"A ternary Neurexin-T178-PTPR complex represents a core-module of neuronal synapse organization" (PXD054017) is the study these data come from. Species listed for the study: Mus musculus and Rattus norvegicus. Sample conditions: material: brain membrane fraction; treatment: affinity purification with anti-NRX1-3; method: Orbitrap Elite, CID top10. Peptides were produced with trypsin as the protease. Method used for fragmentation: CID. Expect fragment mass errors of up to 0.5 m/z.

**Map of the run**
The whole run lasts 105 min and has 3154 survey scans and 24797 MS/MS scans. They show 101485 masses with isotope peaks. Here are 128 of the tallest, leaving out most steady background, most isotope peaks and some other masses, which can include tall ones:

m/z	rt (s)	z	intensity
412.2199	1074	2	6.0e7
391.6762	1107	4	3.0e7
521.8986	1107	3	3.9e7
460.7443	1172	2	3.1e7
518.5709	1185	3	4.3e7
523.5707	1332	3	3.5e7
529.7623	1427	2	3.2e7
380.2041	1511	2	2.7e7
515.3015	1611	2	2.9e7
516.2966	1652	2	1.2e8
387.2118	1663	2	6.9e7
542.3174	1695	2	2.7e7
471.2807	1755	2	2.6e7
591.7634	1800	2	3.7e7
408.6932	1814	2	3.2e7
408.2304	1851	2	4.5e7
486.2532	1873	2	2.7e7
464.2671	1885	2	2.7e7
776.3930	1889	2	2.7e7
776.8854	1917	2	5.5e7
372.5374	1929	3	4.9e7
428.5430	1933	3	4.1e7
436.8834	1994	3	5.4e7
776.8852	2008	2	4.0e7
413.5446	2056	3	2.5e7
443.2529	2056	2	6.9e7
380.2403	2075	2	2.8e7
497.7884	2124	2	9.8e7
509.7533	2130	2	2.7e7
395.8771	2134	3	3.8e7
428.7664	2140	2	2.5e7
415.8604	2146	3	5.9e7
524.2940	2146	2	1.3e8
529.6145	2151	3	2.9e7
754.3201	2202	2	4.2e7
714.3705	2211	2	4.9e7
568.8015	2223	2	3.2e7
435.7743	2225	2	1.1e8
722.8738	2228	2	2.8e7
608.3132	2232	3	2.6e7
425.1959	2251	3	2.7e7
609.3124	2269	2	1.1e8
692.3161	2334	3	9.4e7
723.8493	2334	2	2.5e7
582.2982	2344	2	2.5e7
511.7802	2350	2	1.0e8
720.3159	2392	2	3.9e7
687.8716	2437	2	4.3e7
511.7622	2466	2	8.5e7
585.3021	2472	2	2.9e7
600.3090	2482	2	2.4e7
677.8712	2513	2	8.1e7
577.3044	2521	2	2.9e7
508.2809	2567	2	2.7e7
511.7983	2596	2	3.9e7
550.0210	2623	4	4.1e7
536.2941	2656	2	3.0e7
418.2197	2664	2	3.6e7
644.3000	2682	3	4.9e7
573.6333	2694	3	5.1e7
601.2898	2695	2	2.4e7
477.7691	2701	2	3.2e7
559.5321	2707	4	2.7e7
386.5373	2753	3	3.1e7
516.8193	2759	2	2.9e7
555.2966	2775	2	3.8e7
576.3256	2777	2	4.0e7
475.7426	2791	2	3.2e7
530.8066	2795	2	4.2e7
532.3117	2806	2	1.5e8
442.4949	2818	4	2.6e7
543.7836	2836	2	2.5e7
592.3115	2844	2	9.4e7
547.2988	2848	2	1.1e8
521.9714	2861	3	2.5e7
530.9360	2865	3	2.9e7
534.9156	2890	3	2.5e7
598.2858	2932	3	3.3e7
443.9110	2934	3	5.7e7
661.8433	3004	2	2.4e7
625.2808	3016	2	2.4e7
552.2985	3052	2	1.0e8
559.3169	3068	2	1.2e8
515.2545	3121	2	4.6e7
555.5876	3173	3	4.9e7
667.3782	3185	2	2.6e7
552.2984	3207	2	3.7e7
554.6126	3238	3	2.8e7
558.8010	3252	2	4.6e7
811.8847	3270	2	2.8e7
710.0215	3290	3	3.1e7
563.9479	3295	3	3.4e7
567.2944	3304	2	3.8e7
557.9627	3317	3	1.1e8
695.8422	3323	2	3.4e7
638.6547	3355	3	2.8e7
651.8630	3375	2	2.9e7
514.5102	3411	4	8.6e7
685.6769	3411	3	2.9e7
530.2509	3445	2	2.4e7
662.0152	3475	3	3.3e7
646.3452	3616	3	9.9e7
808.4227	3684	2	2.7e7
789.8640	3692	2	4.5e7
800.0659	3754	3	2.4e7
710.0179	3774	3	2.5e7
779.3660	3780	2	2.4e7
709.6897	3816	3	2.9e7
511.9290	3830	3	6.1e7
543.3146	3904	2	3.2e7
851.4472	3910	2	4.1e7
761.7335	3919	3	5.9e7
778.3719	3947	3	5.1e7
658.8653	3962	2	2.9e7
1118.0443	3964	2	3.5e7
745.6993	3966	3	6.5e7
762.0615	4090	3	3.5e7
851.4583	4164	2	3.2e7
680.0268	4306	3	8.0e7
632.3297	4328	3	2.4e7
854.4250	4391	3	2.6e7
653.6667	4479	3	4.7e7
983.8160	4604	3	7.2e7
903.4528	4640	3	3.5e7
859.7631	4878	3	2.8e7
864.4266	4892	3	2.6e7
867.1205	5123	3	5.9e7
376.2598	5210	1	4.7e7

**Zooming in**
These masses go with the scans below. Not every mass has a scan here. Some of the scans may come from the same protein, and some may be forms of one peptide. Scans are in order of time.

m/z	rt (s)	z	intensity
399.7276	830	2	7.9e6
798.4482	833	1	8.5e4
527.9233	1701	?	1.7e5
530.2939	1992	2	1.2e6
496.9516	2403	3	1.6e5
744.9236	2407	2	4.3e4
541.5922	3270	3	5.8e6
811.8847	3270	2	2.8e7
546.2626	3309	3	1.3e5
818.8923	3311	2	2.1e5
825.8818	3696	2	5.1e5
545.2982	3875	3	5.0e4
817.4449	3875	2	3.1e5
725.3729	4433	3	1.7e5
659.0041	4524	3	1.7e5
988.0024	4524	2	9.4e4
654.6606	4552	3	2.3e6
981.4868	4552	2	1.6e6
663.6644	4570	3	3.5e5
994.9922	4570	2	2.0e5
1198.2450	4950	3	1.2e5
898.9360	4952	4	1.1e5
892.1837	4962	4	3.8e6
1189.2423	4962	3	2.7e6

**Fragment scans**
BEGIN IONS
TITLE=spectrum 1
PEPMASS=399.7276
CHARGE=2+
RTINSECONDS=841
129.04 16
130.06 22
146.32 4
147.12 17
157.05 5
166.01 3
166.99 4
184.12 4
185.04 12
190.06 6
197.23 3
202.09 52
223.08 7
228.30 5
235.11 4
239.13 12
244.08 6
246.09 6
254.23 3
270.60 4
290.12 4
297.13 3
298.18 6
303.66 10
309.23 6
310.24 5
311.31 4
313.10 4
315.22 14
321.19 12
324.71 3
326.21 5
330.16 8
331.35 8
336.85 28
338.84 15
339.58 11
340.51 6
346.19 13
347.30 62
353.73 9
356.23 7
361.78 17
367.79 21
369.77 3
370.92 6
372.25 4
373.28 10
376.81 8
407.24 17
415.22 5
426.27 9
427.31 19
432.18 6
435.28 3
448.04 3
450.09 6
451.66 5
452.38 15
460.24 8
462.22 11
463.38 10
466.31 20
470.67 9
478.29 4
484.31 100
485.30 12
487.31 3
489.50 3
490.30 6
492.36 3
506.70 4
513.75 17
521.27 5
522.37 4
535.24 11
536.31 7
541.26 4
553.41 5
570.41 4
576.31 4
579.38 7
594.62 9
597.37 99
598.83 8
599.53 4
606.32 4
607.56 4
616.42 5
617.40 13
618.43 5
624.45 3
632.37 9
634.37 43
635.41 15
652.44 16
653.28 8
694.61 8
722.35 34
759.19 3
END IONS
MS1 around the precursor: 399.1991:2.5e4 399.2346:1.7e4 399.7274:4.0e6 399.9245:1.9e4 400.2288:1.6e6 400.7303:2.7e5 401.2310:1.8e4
Sequence: SNLHTVK
Confidence: 99%
From: Neurexin-1 (Nrxn1, Q9CS84)
Annotated peaks: {"129.04": "y(1)-H2O", "147.12": "y(1)", "184.12": "b(2)-H2O", "185.04": "b(2)-NH3", "202.09": "b(2)", "297.13": "b(3)-H2O", "298.18": "b(3)-NH3", "315.22": "b(3)", "347.30": "y(3)", "435.28": "b(4)-NH3", "452.38": "b(4)", "466.31": "y(4)-H2O", "484.31": "y(4)", "485.30": "y(4)+i", "535.24": "b(5)-H2O", "579.38": "y(5)-H2O", "597.37": "y(5)", "634.37": "b(6)-H2O", "635.41": "b(6)-H2O+i", "652.44": "b(6)", "653.28": "b(6)+i"}

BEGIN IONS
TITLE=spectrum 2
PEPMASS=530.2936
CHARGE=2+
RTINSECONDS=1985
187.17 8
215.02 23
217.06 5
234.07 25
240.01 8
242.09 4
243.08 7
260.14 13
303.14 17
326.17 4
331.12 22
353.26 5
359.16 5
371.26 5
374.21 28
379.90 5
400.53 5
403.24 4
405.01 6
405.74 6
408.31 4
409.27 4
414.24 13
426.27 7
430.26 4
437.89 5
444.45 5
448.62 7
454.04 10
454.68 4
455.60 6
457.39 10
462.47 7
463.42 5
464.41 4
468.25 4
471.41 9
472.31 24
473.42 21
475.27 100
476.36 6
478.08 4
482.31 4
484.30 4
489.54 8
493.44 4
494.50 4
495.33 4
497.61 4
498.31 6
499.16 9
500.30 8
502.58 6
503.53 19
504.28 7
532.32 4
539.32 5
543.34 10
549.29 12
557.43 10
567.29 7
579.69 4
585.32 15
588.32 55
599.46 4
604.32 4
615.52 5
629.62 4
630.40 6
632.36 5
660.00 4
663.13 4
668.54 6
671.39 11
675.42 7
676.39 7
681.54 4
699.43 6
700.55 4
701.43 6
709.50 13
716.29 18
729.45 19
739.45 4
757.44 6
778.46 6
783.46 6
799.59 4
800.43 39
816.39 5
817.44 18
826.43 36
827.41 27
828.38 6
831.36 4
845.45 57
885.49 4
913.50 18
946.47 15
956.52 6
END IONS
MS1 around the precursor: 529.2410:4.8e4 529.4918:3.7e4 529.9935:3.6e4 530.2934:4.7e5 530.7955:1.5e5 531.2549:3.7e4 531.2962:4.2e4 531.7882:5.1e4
Sequence: none found

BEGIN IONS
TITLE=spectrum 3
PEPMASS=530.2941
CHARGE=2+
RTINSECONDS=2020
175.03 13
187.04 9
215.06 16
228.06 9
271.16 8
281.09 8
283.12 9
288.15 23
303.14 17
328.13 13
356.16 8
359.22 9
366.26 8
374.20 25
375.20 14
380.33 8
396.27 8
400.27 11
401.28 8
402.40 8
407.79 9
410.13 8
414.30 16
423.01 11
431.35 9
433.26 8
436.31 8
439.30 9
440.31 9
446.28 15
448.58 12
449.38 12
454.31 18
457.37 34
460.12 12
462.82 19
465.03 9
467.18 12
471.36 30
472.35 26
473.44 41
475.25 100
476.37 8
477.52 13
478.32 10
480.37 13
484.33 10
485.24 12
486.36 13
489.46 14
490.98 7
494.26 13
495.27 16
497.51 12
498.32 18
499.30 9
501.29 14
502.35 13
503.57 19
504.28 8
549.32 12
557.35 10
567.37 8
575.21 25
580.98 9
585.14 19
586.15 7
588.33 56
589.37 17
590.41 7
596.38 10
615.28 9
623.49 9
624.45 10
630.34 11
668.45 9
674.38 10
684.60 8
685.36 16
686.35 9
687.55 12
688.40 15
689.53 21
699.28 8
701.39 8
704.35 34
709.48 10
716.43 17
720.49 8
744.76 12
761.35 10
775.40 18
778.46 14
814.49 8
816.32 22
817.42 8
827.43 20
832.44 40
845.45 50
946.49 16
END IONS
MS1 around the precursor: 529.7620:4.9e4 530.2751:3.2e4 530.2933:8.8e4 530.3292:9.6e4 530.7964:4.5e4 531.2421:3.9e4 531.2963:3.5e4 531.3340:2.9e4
Sequence: ITT(fo)QITAGAR
Confidence: 90%
From: Neurexin-1 (Nrxn1, Q9CS84)
Annotated peaks: {"175.03": "y(1)", "187.04": "a(2)", "215.06": "b(2)", "303.14": "y(3)", "356.16": "y(4)-H2O", "374.20": "y(4)", "454.31": "b(4)-H2O", "475.25": "y(5)", "476.37": "y(5)+i", "567.37": "b(5)-H2O", "588.33": "y(6)", "589.37": "y(6)+i", "716.43": "y(7)", "814.49": "b(8)", "827.43": "y(8)-H2O", "845.45": "y(8)", "946.49": "y(9)"}

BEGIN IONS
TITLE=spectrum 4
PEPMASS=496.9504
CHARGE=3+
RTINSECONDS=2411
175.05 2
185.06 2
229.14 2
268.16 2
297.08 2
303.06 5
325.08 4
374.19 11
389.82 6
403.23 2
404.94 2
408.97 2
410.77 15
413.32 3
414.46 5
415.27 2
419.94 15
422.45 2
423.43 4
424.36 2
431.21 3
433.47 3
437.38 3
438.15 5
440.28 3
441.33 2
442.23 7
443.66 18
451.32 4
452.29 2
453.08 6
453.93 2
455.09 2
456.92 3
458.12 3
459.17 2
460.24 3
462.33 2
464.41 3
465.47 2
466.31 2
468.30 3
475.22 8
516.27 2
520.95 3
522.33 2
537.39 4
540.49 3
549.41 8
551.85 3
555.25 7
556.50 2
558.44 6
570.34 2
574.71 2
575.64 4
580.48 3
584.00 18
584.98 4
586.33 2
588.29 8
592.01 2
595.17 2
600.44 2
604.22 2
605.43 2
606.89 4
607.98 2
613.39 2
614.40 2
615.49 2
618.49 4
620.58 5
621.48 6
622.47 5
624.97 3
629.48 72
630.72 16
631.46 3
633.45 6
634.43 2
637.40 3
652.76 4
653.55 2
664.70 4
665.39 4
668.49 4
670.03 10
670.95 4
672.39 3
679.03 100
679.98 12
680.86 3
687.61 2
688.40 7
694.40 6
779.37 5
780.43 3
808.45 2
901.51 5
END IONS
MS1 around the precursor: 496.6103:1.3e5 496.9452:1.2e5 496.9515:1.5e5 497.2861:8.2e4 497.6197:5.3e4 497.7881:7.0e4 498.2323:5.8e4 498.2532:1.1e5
Against scan 3, the neutral mass is about 429.26 Da heavier. The peaks in common include that scan's y(1), y(3), y(4), y(5) and y(6).
Sequence: IDTKITTQITAGAR
Confidence: 99%
From: Neurexin-1 (Nrxn1, Q9CS84)
Annotated peaks: {"175.05": "y(1)", "303.06": "y(3)", "374.19": "y(4)", "475.22": "y(5)", "549.41": "b(10)-H2O^2", "570.34": "y(6)-H2O", "588.29": "y(6)", "672.39": "b(6)", "901.51": "b(8)"}

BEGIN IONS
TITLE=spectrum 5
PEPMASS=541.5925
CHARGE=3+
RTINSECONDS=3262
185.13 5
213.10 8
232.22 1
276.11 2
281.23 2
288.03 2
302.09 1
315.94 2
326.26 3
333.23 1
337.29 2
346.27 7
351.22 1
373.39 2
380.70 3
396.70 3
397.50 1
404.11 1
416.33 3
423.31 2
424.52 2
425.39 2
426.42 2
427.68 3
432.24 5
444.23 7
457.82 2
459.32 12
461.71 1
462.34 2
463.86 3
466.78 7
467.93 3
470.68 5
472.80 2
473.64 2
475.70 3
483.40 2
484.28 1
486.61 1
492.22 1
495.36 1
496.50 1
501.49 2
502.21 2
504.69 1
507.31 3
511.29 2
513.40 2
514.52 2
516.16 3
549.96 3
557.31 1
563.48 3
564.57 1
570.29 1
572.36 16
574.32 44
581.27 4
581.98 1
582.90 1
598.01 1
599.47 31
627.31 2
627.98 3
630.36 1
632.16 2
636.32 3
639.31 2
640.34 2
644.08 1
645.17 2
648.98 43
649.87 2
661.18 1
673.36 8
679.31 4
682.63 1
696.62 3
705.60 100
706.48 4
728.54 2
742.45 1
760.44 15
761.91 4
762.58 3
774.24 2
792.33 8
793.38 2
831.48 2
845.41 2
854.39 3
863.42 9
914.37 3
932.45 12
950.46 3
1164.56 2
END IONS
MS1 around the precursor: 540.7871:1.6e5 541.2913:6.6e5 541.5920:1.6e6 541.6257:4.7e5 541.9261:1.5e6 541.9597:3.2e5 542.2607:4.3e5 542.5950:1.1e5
Sequence: EGFQGC(cam)LASVDLNGR
Confidence: 99%
From: Neurexin-1 (Nrxn1, Q9CS84)
Annotated peaks: {"337.29": "y(6)^2", "346.27": "y(3)", "380.70": "y(7)^2", "396.70": "b(7)^2", "416.33": "y(8)^2", "432.24": "b(8)^2", "444.23": "b(4)-H2O", "459.32": "y(4)", "462.34": "b(4)", "466.78": "b(9)-H2O^2", "472.80": "y(9)^2", "475.70": "b(9)^2", "572.36": "y(11)-H2O^2", "574.32": "y(5)", "581.27": "y(11)^2", "639.31": "b(12)^2", "673.36": "y(6)", "679.31": "b(6)", "760.44": "y(7)", "792.33": "b(7)", "793.38": "b(7)+i", "845.41": "b(8)-H2O", "863.42": "b(8)", "932.45": "b(9)-H2O", "950.46": "b(9)"}

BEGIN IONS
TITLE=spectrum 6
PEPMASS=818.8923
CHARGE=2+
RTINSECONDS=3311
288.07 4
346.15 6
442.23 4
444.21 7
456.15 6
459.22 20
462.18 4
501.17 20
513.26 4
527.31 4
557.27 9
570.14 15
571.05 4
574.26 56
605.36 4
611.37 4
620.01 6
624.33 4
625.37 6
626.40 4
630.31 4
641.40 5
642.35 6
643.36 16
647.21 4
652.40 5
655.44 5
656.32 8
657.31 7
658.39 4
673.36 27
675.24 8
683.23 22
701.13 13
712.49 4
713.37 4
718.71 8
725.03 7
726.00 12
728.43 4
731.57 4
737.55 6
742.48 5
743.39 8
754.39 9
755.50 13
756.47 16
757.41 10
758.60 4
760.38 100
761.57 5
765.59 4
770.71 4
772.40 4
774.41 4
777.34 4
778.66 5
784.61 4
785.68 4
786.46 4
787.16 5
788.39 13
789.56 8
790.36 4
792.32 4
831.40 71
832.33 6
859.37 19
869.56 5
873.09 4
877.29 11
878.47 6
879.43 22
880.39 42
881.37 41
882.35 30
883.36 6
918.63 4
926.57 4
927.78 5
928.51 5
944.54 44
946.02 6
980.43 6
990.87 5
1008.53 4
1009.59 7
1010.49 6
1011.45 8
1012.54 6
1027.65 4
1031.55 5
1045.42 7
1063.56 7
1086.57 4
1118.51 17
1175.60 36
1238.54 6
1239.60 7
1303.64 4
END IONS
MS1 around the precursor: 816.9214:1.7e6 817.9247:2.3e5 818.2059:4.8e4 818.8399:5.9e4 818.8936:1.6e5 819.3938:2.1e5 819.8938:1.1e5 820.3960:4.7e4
Compared with scan 5, this peptide measures about 14.01 Da heavier. The peaks in common include scan 5's b(4), y(3), y(4), y(5), y(6) and y(7). Shifted by that mass: that scan's b(8) to 877.29.
Sequence: EGFQGC(pam)LASVDLNGR
Confidence: 90%
From: Neurexin-1 (Nrxn1, Q9CS84)
Annotated peaks: {"346.15": "y(3)", "442.23": "y(4)-NH3", "444.21": "b(4)-H2O", "459.22": "y(4)", "462.18": "b(4)", "501.17": "b(5)-H2O", "557.27": "y(5)-NH3", "574.26": "y(5)", "643.36": "y(12)-H2O^2", "656.32": "y(6)-NH3", "673.36": "y(6)", "675.24": "b(6)-H2O", "726.00": "y(13)^2", "743.39": "y(7)-NH3", "754.39": "y(14)^2", "760.38": "y(7)", "761.57": "y(7)+i", "788.39": "b(7)-H2O", "789.56": "b(7)-H2O+i", "831.40": "y(8)", "832.33": "y(8)+i", "859.37": "b(8)-H2O", "877.29": "b(8)", "878.47": "b(8)+i", "926.57": "y(9)-H2O", "944.54": "y(9)", "1045.42": "b(10)-H2O", "1063.56": "b(10)", "1118.51": "y(10)", "1175.60": "y(11)", "1303.64": "y(12)"}

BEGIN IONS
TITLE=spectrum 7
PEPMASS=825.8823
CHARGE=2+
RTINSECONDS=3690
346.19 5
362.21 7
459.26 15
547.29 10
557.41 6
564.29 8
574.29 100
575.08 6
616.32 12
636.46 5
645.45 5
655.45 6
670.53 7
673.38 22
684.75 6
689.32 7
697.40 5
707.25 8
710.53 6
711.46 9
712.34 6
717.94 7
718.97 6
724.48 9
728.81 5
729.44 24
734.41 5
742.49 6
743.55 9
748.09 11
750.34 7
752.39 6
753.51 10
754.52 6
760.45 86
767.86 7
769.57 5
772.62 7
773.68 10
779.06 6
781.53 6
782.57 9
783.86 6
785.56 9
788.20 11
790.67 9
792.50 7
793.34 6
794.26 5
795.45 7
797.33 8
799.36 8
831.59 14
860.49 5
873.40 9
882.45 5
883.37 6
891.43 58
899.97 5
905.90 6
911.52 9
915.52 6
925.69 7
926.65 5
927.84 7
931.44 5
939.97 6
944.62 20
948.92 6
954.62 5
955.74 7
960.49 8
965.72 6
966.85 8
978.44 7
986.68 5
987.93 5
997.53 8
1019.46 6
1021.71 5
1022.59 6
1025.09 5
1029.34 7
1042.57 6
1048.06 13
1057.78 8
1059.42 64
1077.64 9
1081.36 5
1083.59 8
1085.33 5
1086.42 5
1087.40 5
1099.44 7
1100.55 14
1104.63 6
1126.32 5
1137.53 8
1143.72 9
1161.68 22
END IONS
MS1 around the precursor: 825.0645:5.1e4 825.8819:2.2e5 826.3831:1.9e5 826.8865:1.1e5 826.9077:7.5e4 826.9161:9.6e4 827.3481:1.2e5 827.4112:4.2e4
Relative to scan 5, the neutral mass is about 27.99 Da heavier. Recurring here: that scan's y(3), y(4), y(5), y(6) and y(7). Shifted by that mass: that scan's b(6) to 707.25, b(8) to 891.43, b(9) to 978.44.
Sequence: (fo)-EGFQGC(cam)LASVDLNGR
Confidence: 90%
From: Neurexin-1 (Nrxn1, Q9CS84)
Annotated peaks: {"346.19": "y(3)", "362.21": "b(3)", "459.26": "y(4)", "547.29": "b(5)", "574.29": "y(5)", "655.45": "y(6)-H2O", "673.38": "y(6)", "689.32": "b(6)-H2O", "707.25": "b(6)", "742.49": "y(7)-H2O", "760.45": "y(7)", "831.59": "y(8)", "873.40": "b(8)-H2O", "891.43": "b(8)", "944.62": "y(9)", "960.49": "b(9)-H2O", "978.44": "b(9)", "1077.64": "b(10)", "1104.63": "y(10)", "1161.68": "y(11)"}

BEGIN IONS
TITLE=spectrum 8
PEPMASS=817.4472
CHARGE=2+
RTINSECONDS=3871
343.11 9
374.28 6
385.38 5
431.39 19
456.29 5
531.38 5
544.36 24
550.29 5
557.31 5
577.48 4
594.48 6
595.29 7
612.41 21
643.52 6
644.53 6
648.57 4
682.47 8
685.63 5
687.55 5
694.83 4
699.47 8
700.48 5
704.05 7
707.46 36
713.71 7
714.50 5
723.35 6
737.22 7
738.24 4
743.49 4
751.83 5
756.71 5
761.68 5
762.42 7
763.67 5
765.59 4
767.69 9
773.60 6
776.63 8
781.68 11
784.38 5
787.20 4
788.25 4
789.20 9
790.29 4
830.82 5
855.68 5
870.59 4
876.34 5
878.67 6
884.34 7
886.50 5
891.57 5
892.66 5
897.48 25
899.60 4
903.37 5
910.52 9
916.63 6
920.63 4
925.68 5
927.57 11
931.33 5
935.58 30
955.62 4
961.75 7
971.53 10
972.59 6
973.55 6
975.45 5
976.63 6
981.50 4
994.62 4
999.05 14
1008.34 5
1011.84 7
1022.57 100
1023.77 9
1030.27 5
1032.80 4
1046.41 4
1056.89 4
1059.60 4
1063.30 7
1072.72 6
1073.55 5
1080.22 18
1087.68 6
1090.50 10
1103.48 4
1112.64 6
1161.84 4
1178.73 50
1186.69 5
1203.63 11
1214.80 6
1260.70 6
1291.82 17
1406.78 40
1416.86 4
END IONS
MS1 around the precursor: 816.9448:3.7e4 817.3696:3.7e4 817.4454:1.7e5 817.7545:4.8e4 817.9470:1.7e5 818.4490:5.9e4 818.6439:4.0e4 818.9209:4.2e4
Sequence: NLDLK(fo)SDLYIGGVAK
Confidence: 90%
From: Neurexin-1 (Nrxn1, Q9CS84)
Annotated peaks: {"343.11": "b(3)", "374.28": "y(4)", "431.39": "y(5)", "456.29": "b(4)", "544.36": "y(6)", "595.29": "b(5)-NH3", "612.41": "b(5)", "682.47": "b(6)-NH3", "699.47": "b(6)", "707.46": "y(7)", "910.52": "b(8)-NH3", "927.57": "b(8)", "935.58": "y(9)", "1022.57": "y(10)", "1023.77": "y(10)+i", "1090.50": "b(9)", "1178.73": "y(11)", "1186.69": "b(10)-NH3", "1203.63": "b(10)", "1260.70": "b(11)", "1291.82": "y(12)", "1406.78": "y(13)", "1416.86": "b(13)"}

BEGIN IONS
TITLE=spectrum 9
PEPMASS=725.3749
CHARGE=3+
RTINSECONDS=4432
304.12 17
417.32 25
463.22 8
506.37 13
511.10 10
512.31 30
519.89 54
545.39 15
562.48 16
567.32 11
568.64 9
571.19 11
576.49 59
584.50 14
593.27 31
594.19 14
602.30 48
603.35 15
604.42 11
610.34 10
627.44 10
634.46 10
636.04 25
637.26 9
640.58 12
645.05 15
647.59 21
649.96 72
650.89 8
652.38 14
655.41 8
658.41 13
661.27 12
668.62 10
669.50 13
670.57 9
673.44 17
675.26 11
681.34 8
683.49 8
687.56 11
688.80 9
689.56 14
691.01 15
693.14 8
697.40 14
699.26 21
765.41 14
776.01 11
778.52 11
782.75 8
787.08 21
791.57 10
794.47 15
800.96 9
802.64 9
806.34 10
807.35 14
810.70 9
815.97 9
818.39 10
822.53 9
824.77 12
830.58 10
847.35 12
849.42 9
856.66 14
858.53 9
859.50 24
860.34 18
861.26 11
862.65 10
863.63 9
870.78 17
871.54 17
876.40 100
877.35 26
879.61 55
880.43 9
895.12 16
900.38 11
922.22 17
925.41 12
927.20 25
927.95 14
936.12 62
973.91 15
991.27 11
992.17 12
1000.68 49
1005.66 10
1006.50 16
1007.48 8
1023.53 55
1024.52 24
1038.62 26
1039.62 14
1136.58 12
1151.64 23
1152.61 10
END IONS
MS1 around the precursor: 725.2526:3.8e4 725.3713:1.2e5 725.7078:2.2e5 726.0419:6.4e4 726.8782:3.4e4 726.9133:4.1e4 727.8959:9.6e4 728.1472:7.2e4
Sequence: GRLPDLISDALFC(cam)NGQIER
Confidence: 99%
From: Neurexin-1 (Nrxn1, Q9CS84)
Annotated peaks: {"304.12": "y(2)", "417.32": "y(3)", "512.31": "y(8)^2", "519.89": "b(10)^2", "545.39": "y(4)", "576.49": "b(11)^2", "602.30": "y(5)", "603.35": "y(5)+i", "649.96": "b(12)^2", "652.38": "b(6)", "765.41": "b(7)", "787.08": "b(14)^2", "818.39": "y(14)^2", "876.40": "y(7)", "877.35": "y(7)+i", "879.61": "b(16)^2", "936.12": "b(17)^2", "1000.68": "b(18)^2", "1006.50": "y(8)-NH3", "1007.48": "y(8)-NH3+i", "1023.53": "y(8)", "1024.52": "y(8)+i", "1038.62": "b(10)", "1039.62": "b(10)+i", "1136.58": "y(9)", "1151.64": "b(11)", "1152.61": "b(11)+i"}

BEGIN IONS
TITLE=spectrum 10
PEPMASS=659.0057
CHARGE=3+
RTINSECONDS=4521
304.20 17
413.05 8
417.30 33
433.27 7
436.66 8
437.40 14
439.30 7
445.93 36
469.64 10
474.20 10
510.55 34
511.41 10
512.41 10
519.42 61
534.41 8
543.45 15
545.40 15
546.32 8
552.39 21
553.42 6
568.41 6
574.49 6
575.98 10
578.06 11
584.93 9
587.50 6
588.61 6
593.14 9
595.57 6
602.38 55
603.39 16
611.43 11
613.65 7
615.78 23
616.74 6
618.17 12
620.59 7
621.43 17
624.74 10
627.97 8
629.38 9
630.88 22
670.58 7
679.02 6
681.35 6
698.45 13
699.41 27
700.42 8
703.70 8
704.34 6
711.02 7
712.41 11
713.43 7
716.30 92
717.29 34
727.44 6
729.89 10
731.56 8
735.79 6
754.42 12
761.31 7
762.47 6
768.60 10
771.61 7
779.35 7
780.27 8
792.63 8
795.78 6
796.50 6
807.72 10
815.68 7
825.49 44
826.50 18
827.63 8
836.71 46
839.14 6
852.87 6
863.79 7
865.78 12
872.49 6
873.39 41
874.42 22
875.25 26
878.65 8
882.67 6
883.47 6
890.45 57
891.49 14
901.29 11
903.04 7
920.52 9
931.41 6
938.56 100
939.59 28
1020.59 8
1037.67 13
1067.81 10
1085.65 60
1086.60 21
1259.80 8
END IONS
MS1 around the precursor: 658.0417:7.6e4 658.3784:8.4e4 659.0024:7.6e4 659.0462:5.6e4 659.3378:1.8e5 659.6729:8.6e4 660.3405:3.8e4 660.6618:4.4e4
Against scan 9, the neutral mass is about 199.11 Da lighter. The peaks in common include that scan's y(2), y(3), y(4) and y(5). Moved by the same mass, divided by the ion's charge: scan 9's b(16)^2 to 780.27 (b(14)^2 here), b(17)^2 to 836.71 (b(15)^2 here), b(18)^2 to 901.29 (b(16)^2 here).
Sequence: LPDLISDALFC(pam)NGQIER
Confidence: 90%
From: Neurexin-1 (Nrxn1, Q9CS84)
Annotated peaks: {"304.20": "y(2)", "417.30": "y(3)", "439.30": "b(4)", "445.93": "y(7)^2", "519.42": "y(8)^2", "534.41": "b(5)-H2O or b(10)-H2O^2", "543.45": "b(10)^2", "545.40": "y(4)", "552.39": "b(5)", "553.42": "b(5)+i", "575.98": "y(9)^2", "602.38": "y(5)", "603.39": "y(5)+i", "611.43": "y(10)^2 or a(6)", "621.43": "b(6)-H2O or b(11)-H2O^2", "698.45": "y(6)-H2O", "699.41": "y(6)-NH3", "700.42": "y(6)-NH3+i", "712.41": "y(12)^2", "716.30": "y(6) or b(13)^2", "754.42": "b(7)", "780.27": "b(14)^2", "825.49": "b(8) or y(14)^2", "836.71": "b(15)^2", "872.49": "y(7)-H2O", "873.39": "y(7)-NH3", "874.42": "y(7)-NH3+i", "890.45": "y(7)", "891.49": "y(7)+i", "901.29": "b(16)^2", "920.52": "b(9)-H2O", "931.41": "y(16)^2", "938.56": "b(9)", "939.59": "b(9)+i", "1037.67": "y(8)", "1085.65": "b(10)", "1086.60": "b(10)+i", "1259.80": "b(11)"}

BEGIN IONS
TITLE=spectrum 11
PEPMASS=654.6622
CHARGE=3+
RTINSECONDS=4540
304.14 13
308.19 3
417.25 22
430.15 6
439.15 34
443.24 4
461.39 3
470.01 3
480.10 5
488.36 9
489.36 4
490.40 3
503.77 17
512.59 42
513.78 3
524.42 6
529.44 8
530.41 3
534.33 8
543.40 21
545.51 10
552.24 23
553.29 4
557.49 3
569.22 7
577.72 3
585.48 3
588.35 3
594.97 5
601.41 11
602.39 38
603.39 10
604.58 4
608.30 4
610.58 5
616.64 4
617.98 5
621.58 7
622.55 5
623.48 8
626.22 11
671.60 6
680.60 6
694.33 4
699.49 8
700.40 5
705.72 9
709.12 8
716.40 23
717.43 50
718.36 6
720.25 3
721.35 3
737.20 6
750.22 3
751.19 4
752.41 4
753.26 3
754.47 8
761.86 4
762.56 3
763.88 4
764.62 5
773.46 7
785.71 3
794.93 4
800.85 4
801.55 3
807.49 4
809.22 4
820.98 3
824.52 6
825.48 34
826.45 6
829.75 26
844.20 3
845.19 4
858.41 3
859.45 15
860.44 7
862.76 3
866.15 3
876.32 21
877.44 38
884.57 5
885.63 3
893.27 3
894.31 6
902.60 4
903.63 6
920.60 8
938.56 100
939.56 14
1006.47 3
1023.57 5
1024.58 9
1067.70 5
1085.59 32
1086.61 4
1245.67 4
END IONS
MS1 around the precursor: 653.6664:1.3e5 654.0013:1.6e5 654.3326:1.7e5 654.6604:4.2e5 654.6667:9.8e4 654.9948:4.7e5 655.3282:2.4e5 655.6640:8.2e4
Compared with scan 10, this peptide measures about 13.03 Da lighter. The peaks in common include that scan's b(7), b(9), b(10), b(10)^2, y(2), y(3), y(4) and y(5). Moved by the same mass, divided by the ion's charge: that scan's b(15)^2 to 829.75, y(7) to 877.44, y(8) to 1024.58, y(8)^2 to 512.59, y(12)^2 to 705.72.
Sequence: LPDLISDALFC(cam)N(deam)GQIER
Confidence: 98%
From: Neurexin-1 (Nrxn1, Q9CS84)
Annotated peaks: {"304.14": "y(2)", "308.19": "b(3)-H2O", "417.25": "y(3)", "439.15": "b(4) or y(7)^2", "503.77": "y(8)-H2O^2", "512.59": "y(8)^2", "543.40": "b(10)^2", "545.51": "y(4)", "552.24": "b(5)", "553.29": "b(5)+i", "602.39": "y(5)", "603.39": "y(5)+i", "705.72": "y(12)^2", "717.43": "y(6)", "718.36": "y(6)+i", "754.47": "b(7)", "807.49": "b(8)-H2O", "825.48": "b(8)", "826.45": "b(8)+i", "829.75": "b(15)^2", "859.45": "y(7)-H2O", "876.32": "y(15)^2", "877.44": "y(7)", "920.60": "b(9)-H2O", "938.56": "b(9)", "939.56": "b(9)+i", "1024.58": "y(8)", "1085.59": "b(10)", "1086.61": "b(10)+i", "1245.67": "b(11)"}

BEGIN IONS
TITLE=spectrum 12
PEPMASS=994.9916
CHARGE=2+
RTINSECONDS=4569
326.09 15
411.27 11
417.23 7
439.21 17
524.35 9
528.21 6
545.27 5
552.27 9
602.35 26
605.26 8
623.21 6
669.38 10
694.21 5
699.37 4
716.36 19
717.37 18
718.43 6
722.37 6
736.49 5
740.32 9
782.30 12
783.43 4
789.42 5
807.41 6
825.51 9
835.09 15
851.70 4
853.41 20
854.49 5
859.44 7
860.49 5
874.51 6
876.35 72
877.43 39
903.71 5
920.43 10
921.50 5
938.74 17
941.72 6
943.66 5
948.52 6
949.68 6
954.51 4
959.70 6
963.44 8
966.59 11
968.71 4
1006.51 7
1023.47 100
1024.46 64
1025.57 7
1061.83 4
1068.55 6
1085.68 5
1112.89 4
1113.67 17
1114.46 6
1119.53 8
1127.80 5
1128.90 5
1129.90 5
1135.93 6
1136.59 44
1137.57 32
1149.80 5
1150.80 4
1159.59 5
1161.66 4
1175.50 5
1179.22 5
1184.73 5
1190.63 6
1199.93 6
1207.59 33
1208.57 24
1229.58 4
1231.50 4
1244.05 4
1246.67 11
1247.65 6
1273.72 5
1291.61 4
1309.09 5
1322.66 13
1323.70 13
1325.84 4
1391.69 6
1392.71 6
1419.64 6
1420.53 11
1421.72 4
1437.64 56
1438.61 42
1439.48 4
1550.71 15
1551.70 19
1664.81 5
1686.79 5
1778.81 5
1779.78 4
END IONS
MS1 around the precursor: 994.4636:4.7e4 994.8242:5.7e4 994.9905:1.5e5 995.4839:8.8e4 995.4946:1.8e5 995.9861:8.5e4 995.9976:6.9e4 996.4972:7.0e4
Against scan 10, this peptide measures about 13.97 Da heavier. The peaks in common include scan 10's b(4), b(5), y(3), y(4) and y(5). Moved by the same mass, divided by the ion's charge: scan 10's b(11) to 1273.72, y(16)^2 to 938.74.
Sequence: LPDLIS(fo)DALFC(cam)NGQIER
Confidence: 90%
From: Neurexin-1 (Nrxn1, Q9CS84)
Annotated peaks: {"326.09": "b(3)", "411.27": "a(4)", "417.23": "y(3)", "439.21": "b(4)", "524.35": "a(5)", "528.21": "y(4)-NH3", "545.27": "y(4)", "552.27": "b(5)", "602.35": "y(5)", "699.37": "y(6)-NH3", "716.36": "y(6)", "782.30": "b(7)", "783.43": "b(7)+i", "825.51": "a(8)", "853.41": "b(8)", "854.49": "b(8)+i", "859.44": "y(7)-NH3", "860.49": "y(7)-NH3+i", "876.35": "y(7)", "877.43": "y(7)+i", "938.74": "y(16)^2", "948.52": "b(9)-H2O", "966.59": "b(9)", "1006.51": "y(8)-NH3", "1023.47": "y(8)", "1024.46": "y(8)+i", "1113.67": "b(10)", "1119.53": "y(9)-NH3", "1136.59": "y(9)", "1137.57": "y(9)+i", "1190.63": "y(10)-NH3", "1207.59": "y(10)", "1208.57": "y(10)+i", "1273.72": "b(11)", "1322.66": "y(11)", "1323.70": "y(11)+i", "1419.64": "y(12)-H2O", "1420.53": "y(12)-NH3", "1421.72": "y(12)-NH3+i", "1437.64": "y(12)", "1438.61": "y(12)+i", "1550.71": "y(13)", "1778.81": "y(15)", "1779.78": "y(15)+i"}

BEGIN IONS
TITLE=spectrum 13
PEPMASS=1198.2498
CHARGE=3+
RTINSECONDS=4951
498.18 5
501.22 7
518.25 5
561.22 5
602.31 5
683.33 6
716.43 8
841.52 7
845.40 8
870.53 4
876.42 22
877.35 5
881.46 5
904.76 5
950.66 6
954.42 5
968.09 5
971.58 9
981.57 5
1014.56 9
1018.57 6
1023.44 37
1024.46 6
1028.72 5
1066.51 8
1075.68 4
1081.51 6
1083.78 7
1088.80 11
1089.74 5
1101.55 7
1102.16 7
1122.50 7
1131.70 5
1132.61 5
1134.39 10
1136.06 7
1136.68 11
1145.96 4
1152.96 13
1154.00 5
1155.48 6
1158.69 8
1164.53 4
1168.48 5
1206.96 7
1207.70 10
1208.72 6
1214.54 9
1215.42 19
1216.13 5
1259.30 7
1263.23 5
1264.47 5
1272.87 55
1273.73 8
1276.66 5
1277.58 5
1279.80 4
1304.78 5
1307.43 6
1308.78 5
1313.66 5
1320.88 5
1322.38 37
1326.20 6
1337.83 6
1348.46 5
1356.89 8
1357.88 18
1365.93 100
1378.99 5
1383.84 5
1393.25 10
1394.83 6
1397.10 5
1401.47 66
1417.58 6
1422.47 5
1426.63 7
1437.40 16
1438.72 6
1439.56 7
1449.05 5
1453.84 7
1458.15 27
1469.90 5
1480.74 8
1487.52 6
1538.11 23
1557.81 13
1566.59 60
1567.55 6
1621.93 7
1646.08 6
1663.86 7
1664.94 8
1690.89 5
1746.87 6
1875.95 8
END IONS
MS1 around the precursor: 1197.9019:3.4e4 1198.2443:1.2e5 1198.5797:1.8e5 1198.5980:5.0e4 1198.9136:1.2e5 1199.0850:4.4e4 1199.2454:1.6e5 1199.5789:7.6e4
Against scan 12, this peptide measures about 1603.76 Da heavier. The peaks in common include that scan's y(5), y(6), y(7), y(8), y(10) and y(12).
Sequence: EGFQGC(cam)LASVDLNGRLPDLIS(fo)DALFC(cam)NGQIER
Confidence: 90%
From: Neurexin-1 (Nrxn1, Q9CS84)
Annotated peaks: {"501.22": "b(5)-H2O", "602.31": "y(5)", "716.43": "y(6)", "845.40": "b(8)-H2O", "876.42": "y(7)", "877.35": "y(7)+i", "1023.44": "y(8)", "1024.46": "y(8)+i", "1101.55": "y(19)^2", "1136.06": "b(21)^2", "1158.69": "y(20)^2", "1164.53": "b(11)", "1207.70": "y(10)", "1208.72": "y(10)+i", "1215.42": "y(21)^2", "1272.87": "y(22)^2", "1322.38": "y(23)^2", "1356.89": "y(24)-H2O^2", "1365.93": "y(24)^2", "1401.47": "y(25)^2", "1437.40": "y(12)", "1458.15": "y(26)^2", "1538.11": "y(27)^2", "1566.59": "y(28)^2", "1663.86": "y(14)", "1664.94": "y(14)+i", "1875.95": "y(16)"}

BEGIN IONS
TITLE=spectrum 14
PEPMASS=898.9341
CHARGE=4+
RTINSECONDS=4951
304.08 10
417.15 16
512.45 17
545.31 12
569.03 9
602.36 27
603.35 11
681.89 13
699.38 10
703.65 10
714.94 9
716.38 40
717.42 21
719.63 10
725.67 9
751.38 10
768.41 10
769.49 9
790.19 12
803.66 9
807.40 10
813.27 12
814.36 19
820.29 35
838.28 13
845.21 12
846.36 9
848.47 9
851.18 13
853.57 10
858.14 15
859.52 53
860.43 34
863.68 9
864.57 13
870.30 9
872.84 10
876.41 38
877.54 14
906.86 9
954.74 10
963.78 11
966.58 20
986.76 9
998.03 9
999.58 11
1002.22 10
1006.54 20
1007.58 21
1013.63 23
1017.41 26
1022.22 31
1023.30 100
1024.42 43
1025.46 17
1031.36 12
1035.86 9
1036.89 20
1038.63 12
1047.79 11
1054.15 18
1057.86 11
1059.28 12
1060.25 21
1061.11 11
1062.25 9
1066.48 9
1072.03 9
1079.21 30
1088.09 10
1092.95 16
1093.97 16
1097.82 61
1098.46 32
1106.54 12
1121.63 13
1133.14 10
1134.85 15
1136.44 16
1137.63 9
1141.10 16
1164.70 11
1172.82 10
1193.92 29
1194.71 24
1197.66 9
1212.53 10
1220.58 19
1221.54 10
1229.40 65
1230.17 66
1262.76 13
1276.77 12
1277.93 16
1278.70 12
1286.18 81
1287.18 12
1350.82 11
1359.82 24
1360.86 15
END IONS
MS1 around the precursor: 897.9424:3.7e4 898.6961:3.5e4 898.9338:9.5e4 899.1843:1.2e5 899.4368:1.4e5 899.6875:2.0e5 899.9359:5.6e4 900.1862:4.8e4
The same neutral mass as scan 13, in a different charge state and at about the same time. Shared peaks include that scan's y(5), y(6), y(7) and y(8).
Sequence: EGFQGC(cam)LASVDLNGRLPDLIS(fo)DALFC(cam)NGQIER
Confidence: 60%
Other candidates: EGFQGC(cam)LAS(fo)VDLNGRLPDLISDALFC(cam)NGQIER (confidence 10%); other (confidence 30%)
Positional isomers that this scan does not fully resolve.
From: Neurexin-1 (Nrxn1, Q9CS84), if the peptide is right
Annotated peaks, taking the likeliest candidate: {"304.08": "y(2)", "417.15": "y(3)", "545.31": "y(4)", "602.36": "y(5)", "603.35": "y(5)+i", "699.38": "y(6)-NH3", "716.38": "y(6)", "717.42": "y(6)+i", "859.52": "b(16)^2", "876.41": "y(7)", "877.54": "y(7)+i", "1022.22": "b(19)^2", "1023.30": "y(8)", "1024.42": "y(8)+i", "1193.92": "b(22)^2", "1229.40": "b(23)^2"}

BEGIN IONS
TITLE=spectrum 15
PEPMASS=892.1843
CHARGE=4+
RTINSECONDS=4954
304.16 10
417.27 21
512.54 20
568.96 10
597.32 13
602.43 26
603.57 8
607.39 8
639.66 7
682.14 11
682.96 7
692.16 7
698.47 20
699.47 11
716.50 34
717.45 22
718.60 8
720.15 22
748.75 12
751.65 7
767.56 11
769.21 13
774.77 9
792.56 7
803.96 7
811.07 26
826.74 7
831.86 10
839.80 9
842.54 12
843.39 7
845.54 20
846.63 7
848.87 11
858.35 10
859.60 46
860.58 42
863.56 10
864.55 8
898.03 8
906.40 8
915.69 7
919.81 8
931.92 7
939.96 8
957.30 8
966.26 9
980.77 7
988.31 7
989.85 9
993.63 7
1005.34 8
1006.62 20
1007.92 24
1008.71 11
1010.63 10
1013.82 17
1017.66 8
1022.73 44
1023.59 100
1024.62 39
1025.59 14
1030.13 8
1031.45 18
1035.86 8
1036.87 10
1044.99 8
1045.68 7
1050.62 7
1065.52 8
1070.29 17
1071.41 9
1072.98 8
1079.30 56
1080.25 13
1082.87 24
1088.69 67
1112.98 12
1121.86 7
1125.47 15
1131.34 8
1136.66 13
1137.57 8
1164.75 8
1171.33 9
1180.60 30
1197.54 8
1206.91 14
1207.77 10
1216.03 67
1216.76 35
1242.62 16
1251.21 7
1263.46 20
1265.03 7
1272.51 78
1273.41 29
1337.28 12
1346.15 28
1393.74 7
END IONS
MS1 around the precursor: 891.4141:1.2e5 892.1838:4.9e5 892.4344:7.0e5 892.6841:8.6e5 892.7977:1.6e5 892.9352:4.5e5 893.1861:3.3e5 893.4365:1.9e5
Against scan 11, this peptide measures about 1603.74 Da heavier. Shared peaks include that scan's y(2), y(3), y(5) and y(8)^2.
Sequence: EGFQGC(cam)LASVDLN(deam)GRLPDLISDALFC(cam)NGQIER
Confidence: 70%
Other candidates: EGFQGC(cam)LASVDLNGR(cit)LPDLISDALFC(cam)NGQIER (confidence 10%); other (confidence 20%)
Positional isomers that this scan does not fully resolve.
From: Neurexin-1 (Nrxn1, Q9CS84), if the peptide is right
Annotated peaks, taking the likeliest candidate: {"304.16": "y(2)", "417.27": "y(3)", "512.54": "y(8)^2", "568.96": "y(9)^2", "602.43": "y(5)", "603.57": "y(5)+i", "698.47": "y(6)-H2O", "699.47": "y(6)-H2O+i", "716.50": "y(6)", "792.56": "b(7)", "845.54": "b(8)-H2O", "846.63": "b(8)-H2O+i", "863.56": "b(8)", "915.69": "y(16)-H2O^2", "966.26": "b(18)^2", "1006.62": "y(8)-NH3", "1013.82": "b(19)-H2O^2", "1022.73": "b(19)^2", "1023.59": "y(8)", "1024.62": "y(8)+i", "1035.86": "y(28)^3", "1070.29": "b(20)-H2O^2", "1079.30": "b(20)^2", "1136.66": "y(9)", "1137.57": "y(9)+i", "1164.75": "b(11)", "1171.33": "b(22)-H2O^2", "1206.91": "b(23)-H2O^2", "1216.03": "b(23)^2", "1272.51": "b(24)^2", "1346.15": "b(25)^2"}

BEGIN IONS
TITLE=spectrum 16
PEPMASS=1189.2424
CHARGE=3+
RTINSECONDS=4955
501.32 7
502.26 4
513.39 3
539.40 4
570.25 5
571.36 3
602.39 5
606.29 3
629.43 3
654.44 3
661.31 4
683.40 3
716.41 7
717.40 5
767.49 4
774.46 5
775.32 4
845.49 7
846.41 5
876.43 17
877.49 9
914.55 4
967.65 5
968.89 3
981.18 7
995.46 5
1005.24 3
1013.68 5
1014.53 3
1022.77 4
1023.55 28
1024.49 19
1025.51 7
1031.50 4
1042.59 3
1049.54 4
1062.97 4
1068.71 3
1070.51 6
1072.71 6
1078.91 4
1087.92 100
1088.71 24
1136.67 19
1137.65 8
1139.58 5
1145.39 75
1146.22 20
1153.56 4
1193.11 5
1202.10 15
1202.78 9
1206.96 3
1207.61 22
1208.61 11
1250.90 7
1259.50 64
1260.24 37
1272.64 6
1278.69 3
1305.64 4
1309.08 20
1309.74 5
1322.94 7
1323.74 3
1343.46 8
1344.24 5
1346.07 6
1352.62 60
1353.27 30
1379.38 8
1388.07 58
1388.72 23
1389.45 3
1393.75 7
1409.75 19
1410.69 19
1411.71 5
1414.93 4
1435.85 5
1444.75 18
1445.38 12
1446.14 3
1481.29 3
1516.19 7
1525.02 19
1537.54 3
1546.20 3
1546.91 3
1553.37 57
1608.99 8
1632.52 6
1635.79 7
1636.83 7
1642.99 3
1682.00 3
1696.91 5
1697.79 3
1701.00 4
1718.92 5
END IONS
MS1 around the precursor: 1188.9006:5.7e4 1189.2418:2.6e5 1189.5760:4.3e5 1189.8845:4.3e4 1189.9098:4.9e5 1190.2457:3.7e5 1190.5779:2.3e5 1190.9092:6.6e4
Against scan 13, this peptide measures about 27.02 Da lighter. Recurring here: that scan's y(5), y(6), y(7), y(8) and y(10). Moved by the same mass, divided by the ion's charge: that scan's y(19)^2 to 1087.92, y(20)^2 to 1145.39, y(21)^2 to 1202.10, y(22)^2 to 1259.50, y(23)^2 to 1309.08.
Sequence: EGFQGC(cam)LASVDLN(deam)GRLPDLISDALFC(cam)NGQIER
Confidence: 80%
Other candidates: EGFQGC(cam)LASVDLNGRLPDLISDALFC(cam)N(deam)GQIER (confidence 5%); other (confidence 15%)
Positional isomers that this scan does not fully resolve.
From: Neurexin-1 (Nrxn1, Q9CS84)
Annotated peaks, taking the likeliest candidate: {"501.32": "b(5)-H2O", "602.39": "y(5)", "661.31": "b(6)-H2O", "716.41": "y(6)", "876.43": "y(7)", "877.49": "y(7)+i", "981.18": "y(17)^2", "1023.55": "y(8)", "1024.49": "y(8)+i", "1031.50": "b(10)-H2O", "1049.54": "b(10)", "1087.92": "y(19)^2", "1136.67": "y(9)", "1137.65": "y(9)+i", "1145.39": "y(20)^2", "1202.10": "y(21)^2", "1207.61": "y(10)", "1208.61": "y(10)+i", "1259.50": "y(22)^2", "1305.64": "y(11)-NH3", "1309.08": "y(23)^2", "1343.46": "y(24)-H2O^2", "1352.62": "y(24)^2", "1388.07": "y(25)^2", "1409.75": "y(12)", "1410.69": "y(12)+i", "1635.79": "y(14)", "1636.83": "y(14)+i"}

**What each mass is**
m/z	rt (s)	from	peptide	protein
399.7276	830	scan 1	SNLHTVK	Nrxn1
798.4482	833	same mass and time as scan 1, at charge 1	SNLHTVK	Nrxn1
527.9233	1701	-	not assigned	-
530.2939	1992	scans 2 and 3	ITT(fo)QITAGAR	Nrxn1
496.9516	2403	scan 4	IDTKITTQITAGAR	Nrxn1
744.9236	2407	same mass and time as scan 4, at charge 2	IDTKITTQITAGAR	Nrxn1
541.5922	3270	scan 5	EGFQGC(cam)LASVDLNGR	Nrxn1
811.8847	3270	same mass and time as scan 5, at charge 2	EGFQGC(cam)LASVDLNGR	Nrxn1
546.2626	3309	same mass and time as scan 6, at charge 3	EGFQGC(pam)LASVDLNGR	Nrxn1
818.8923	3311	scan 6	EGFQGC(pam)LASVDLNGR	Nrxn1
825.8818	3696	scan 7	(fo)-EGFQGC(cam)LASVDLNGR	Nrxn1
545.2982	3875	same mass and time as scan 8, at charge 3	NLDLK(fo)SDLYIGGVAK	Nrxn1
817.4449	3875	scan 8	NLDLK(fo)SDLYIGGVAK	Nrxn1
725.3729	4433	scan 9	GRLPDLISDALFC(cam)NGQIER	Nrxn1
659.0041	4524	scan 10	LPDLISDALFC(pam)NGQIER	Nrxn1
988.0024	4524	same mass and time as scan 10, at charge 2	LPDLISDALFC(pam)NGQIER	Nrxn1
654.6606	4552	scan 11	LPDLISDALFC(cam)N(deam)GQIER	Nrxn1
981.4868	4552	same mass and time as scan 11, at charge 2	LPDLISDALFC(cam)N(deam)GQIER	Nrxn1
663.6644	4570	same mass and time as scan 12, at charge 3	LPDLIS(fo)DALFC(cam)NGQIER	Nrxn1
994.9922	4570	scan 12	LPDLIS(fo)DALFC(cam)NGQIER	Nrxn1
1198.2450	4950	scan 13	EGFQGC(cam)LASVDLNGRLPDLIS(fo)DALFC(cam)NGQIER	Nrxn1
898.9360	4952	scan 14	EGFQGC(cam)LASVDLNGRLPDLIS(fo)DALFC(cam)NGQIER (uncertain)	Nrxn1, if the peptide is right
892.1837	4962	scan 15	EGFQGC(cam)LASVDLN(deam)GRLPDLISDALFC(cam)NGQIER (uncertain)	Nrxn1, if the peptide is right
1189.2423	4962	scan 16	EGFQGC(cam)LASVDLN(deam)GRLPDLISDALFC(cam)NGQIER (site uncertain)	Nrxn1

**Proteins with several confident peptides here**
- Scans 1, 3, 4, 5, 6, 7, 8, 9, 10, 11, 12, 13 and 16: 8 peptides of Neurexin-1 (Nrxn1, Q9CS84). These scans cover residues 1005-1040 and 1054-1085 of its 1514 residues. Scans 14 and 15 may belong here too.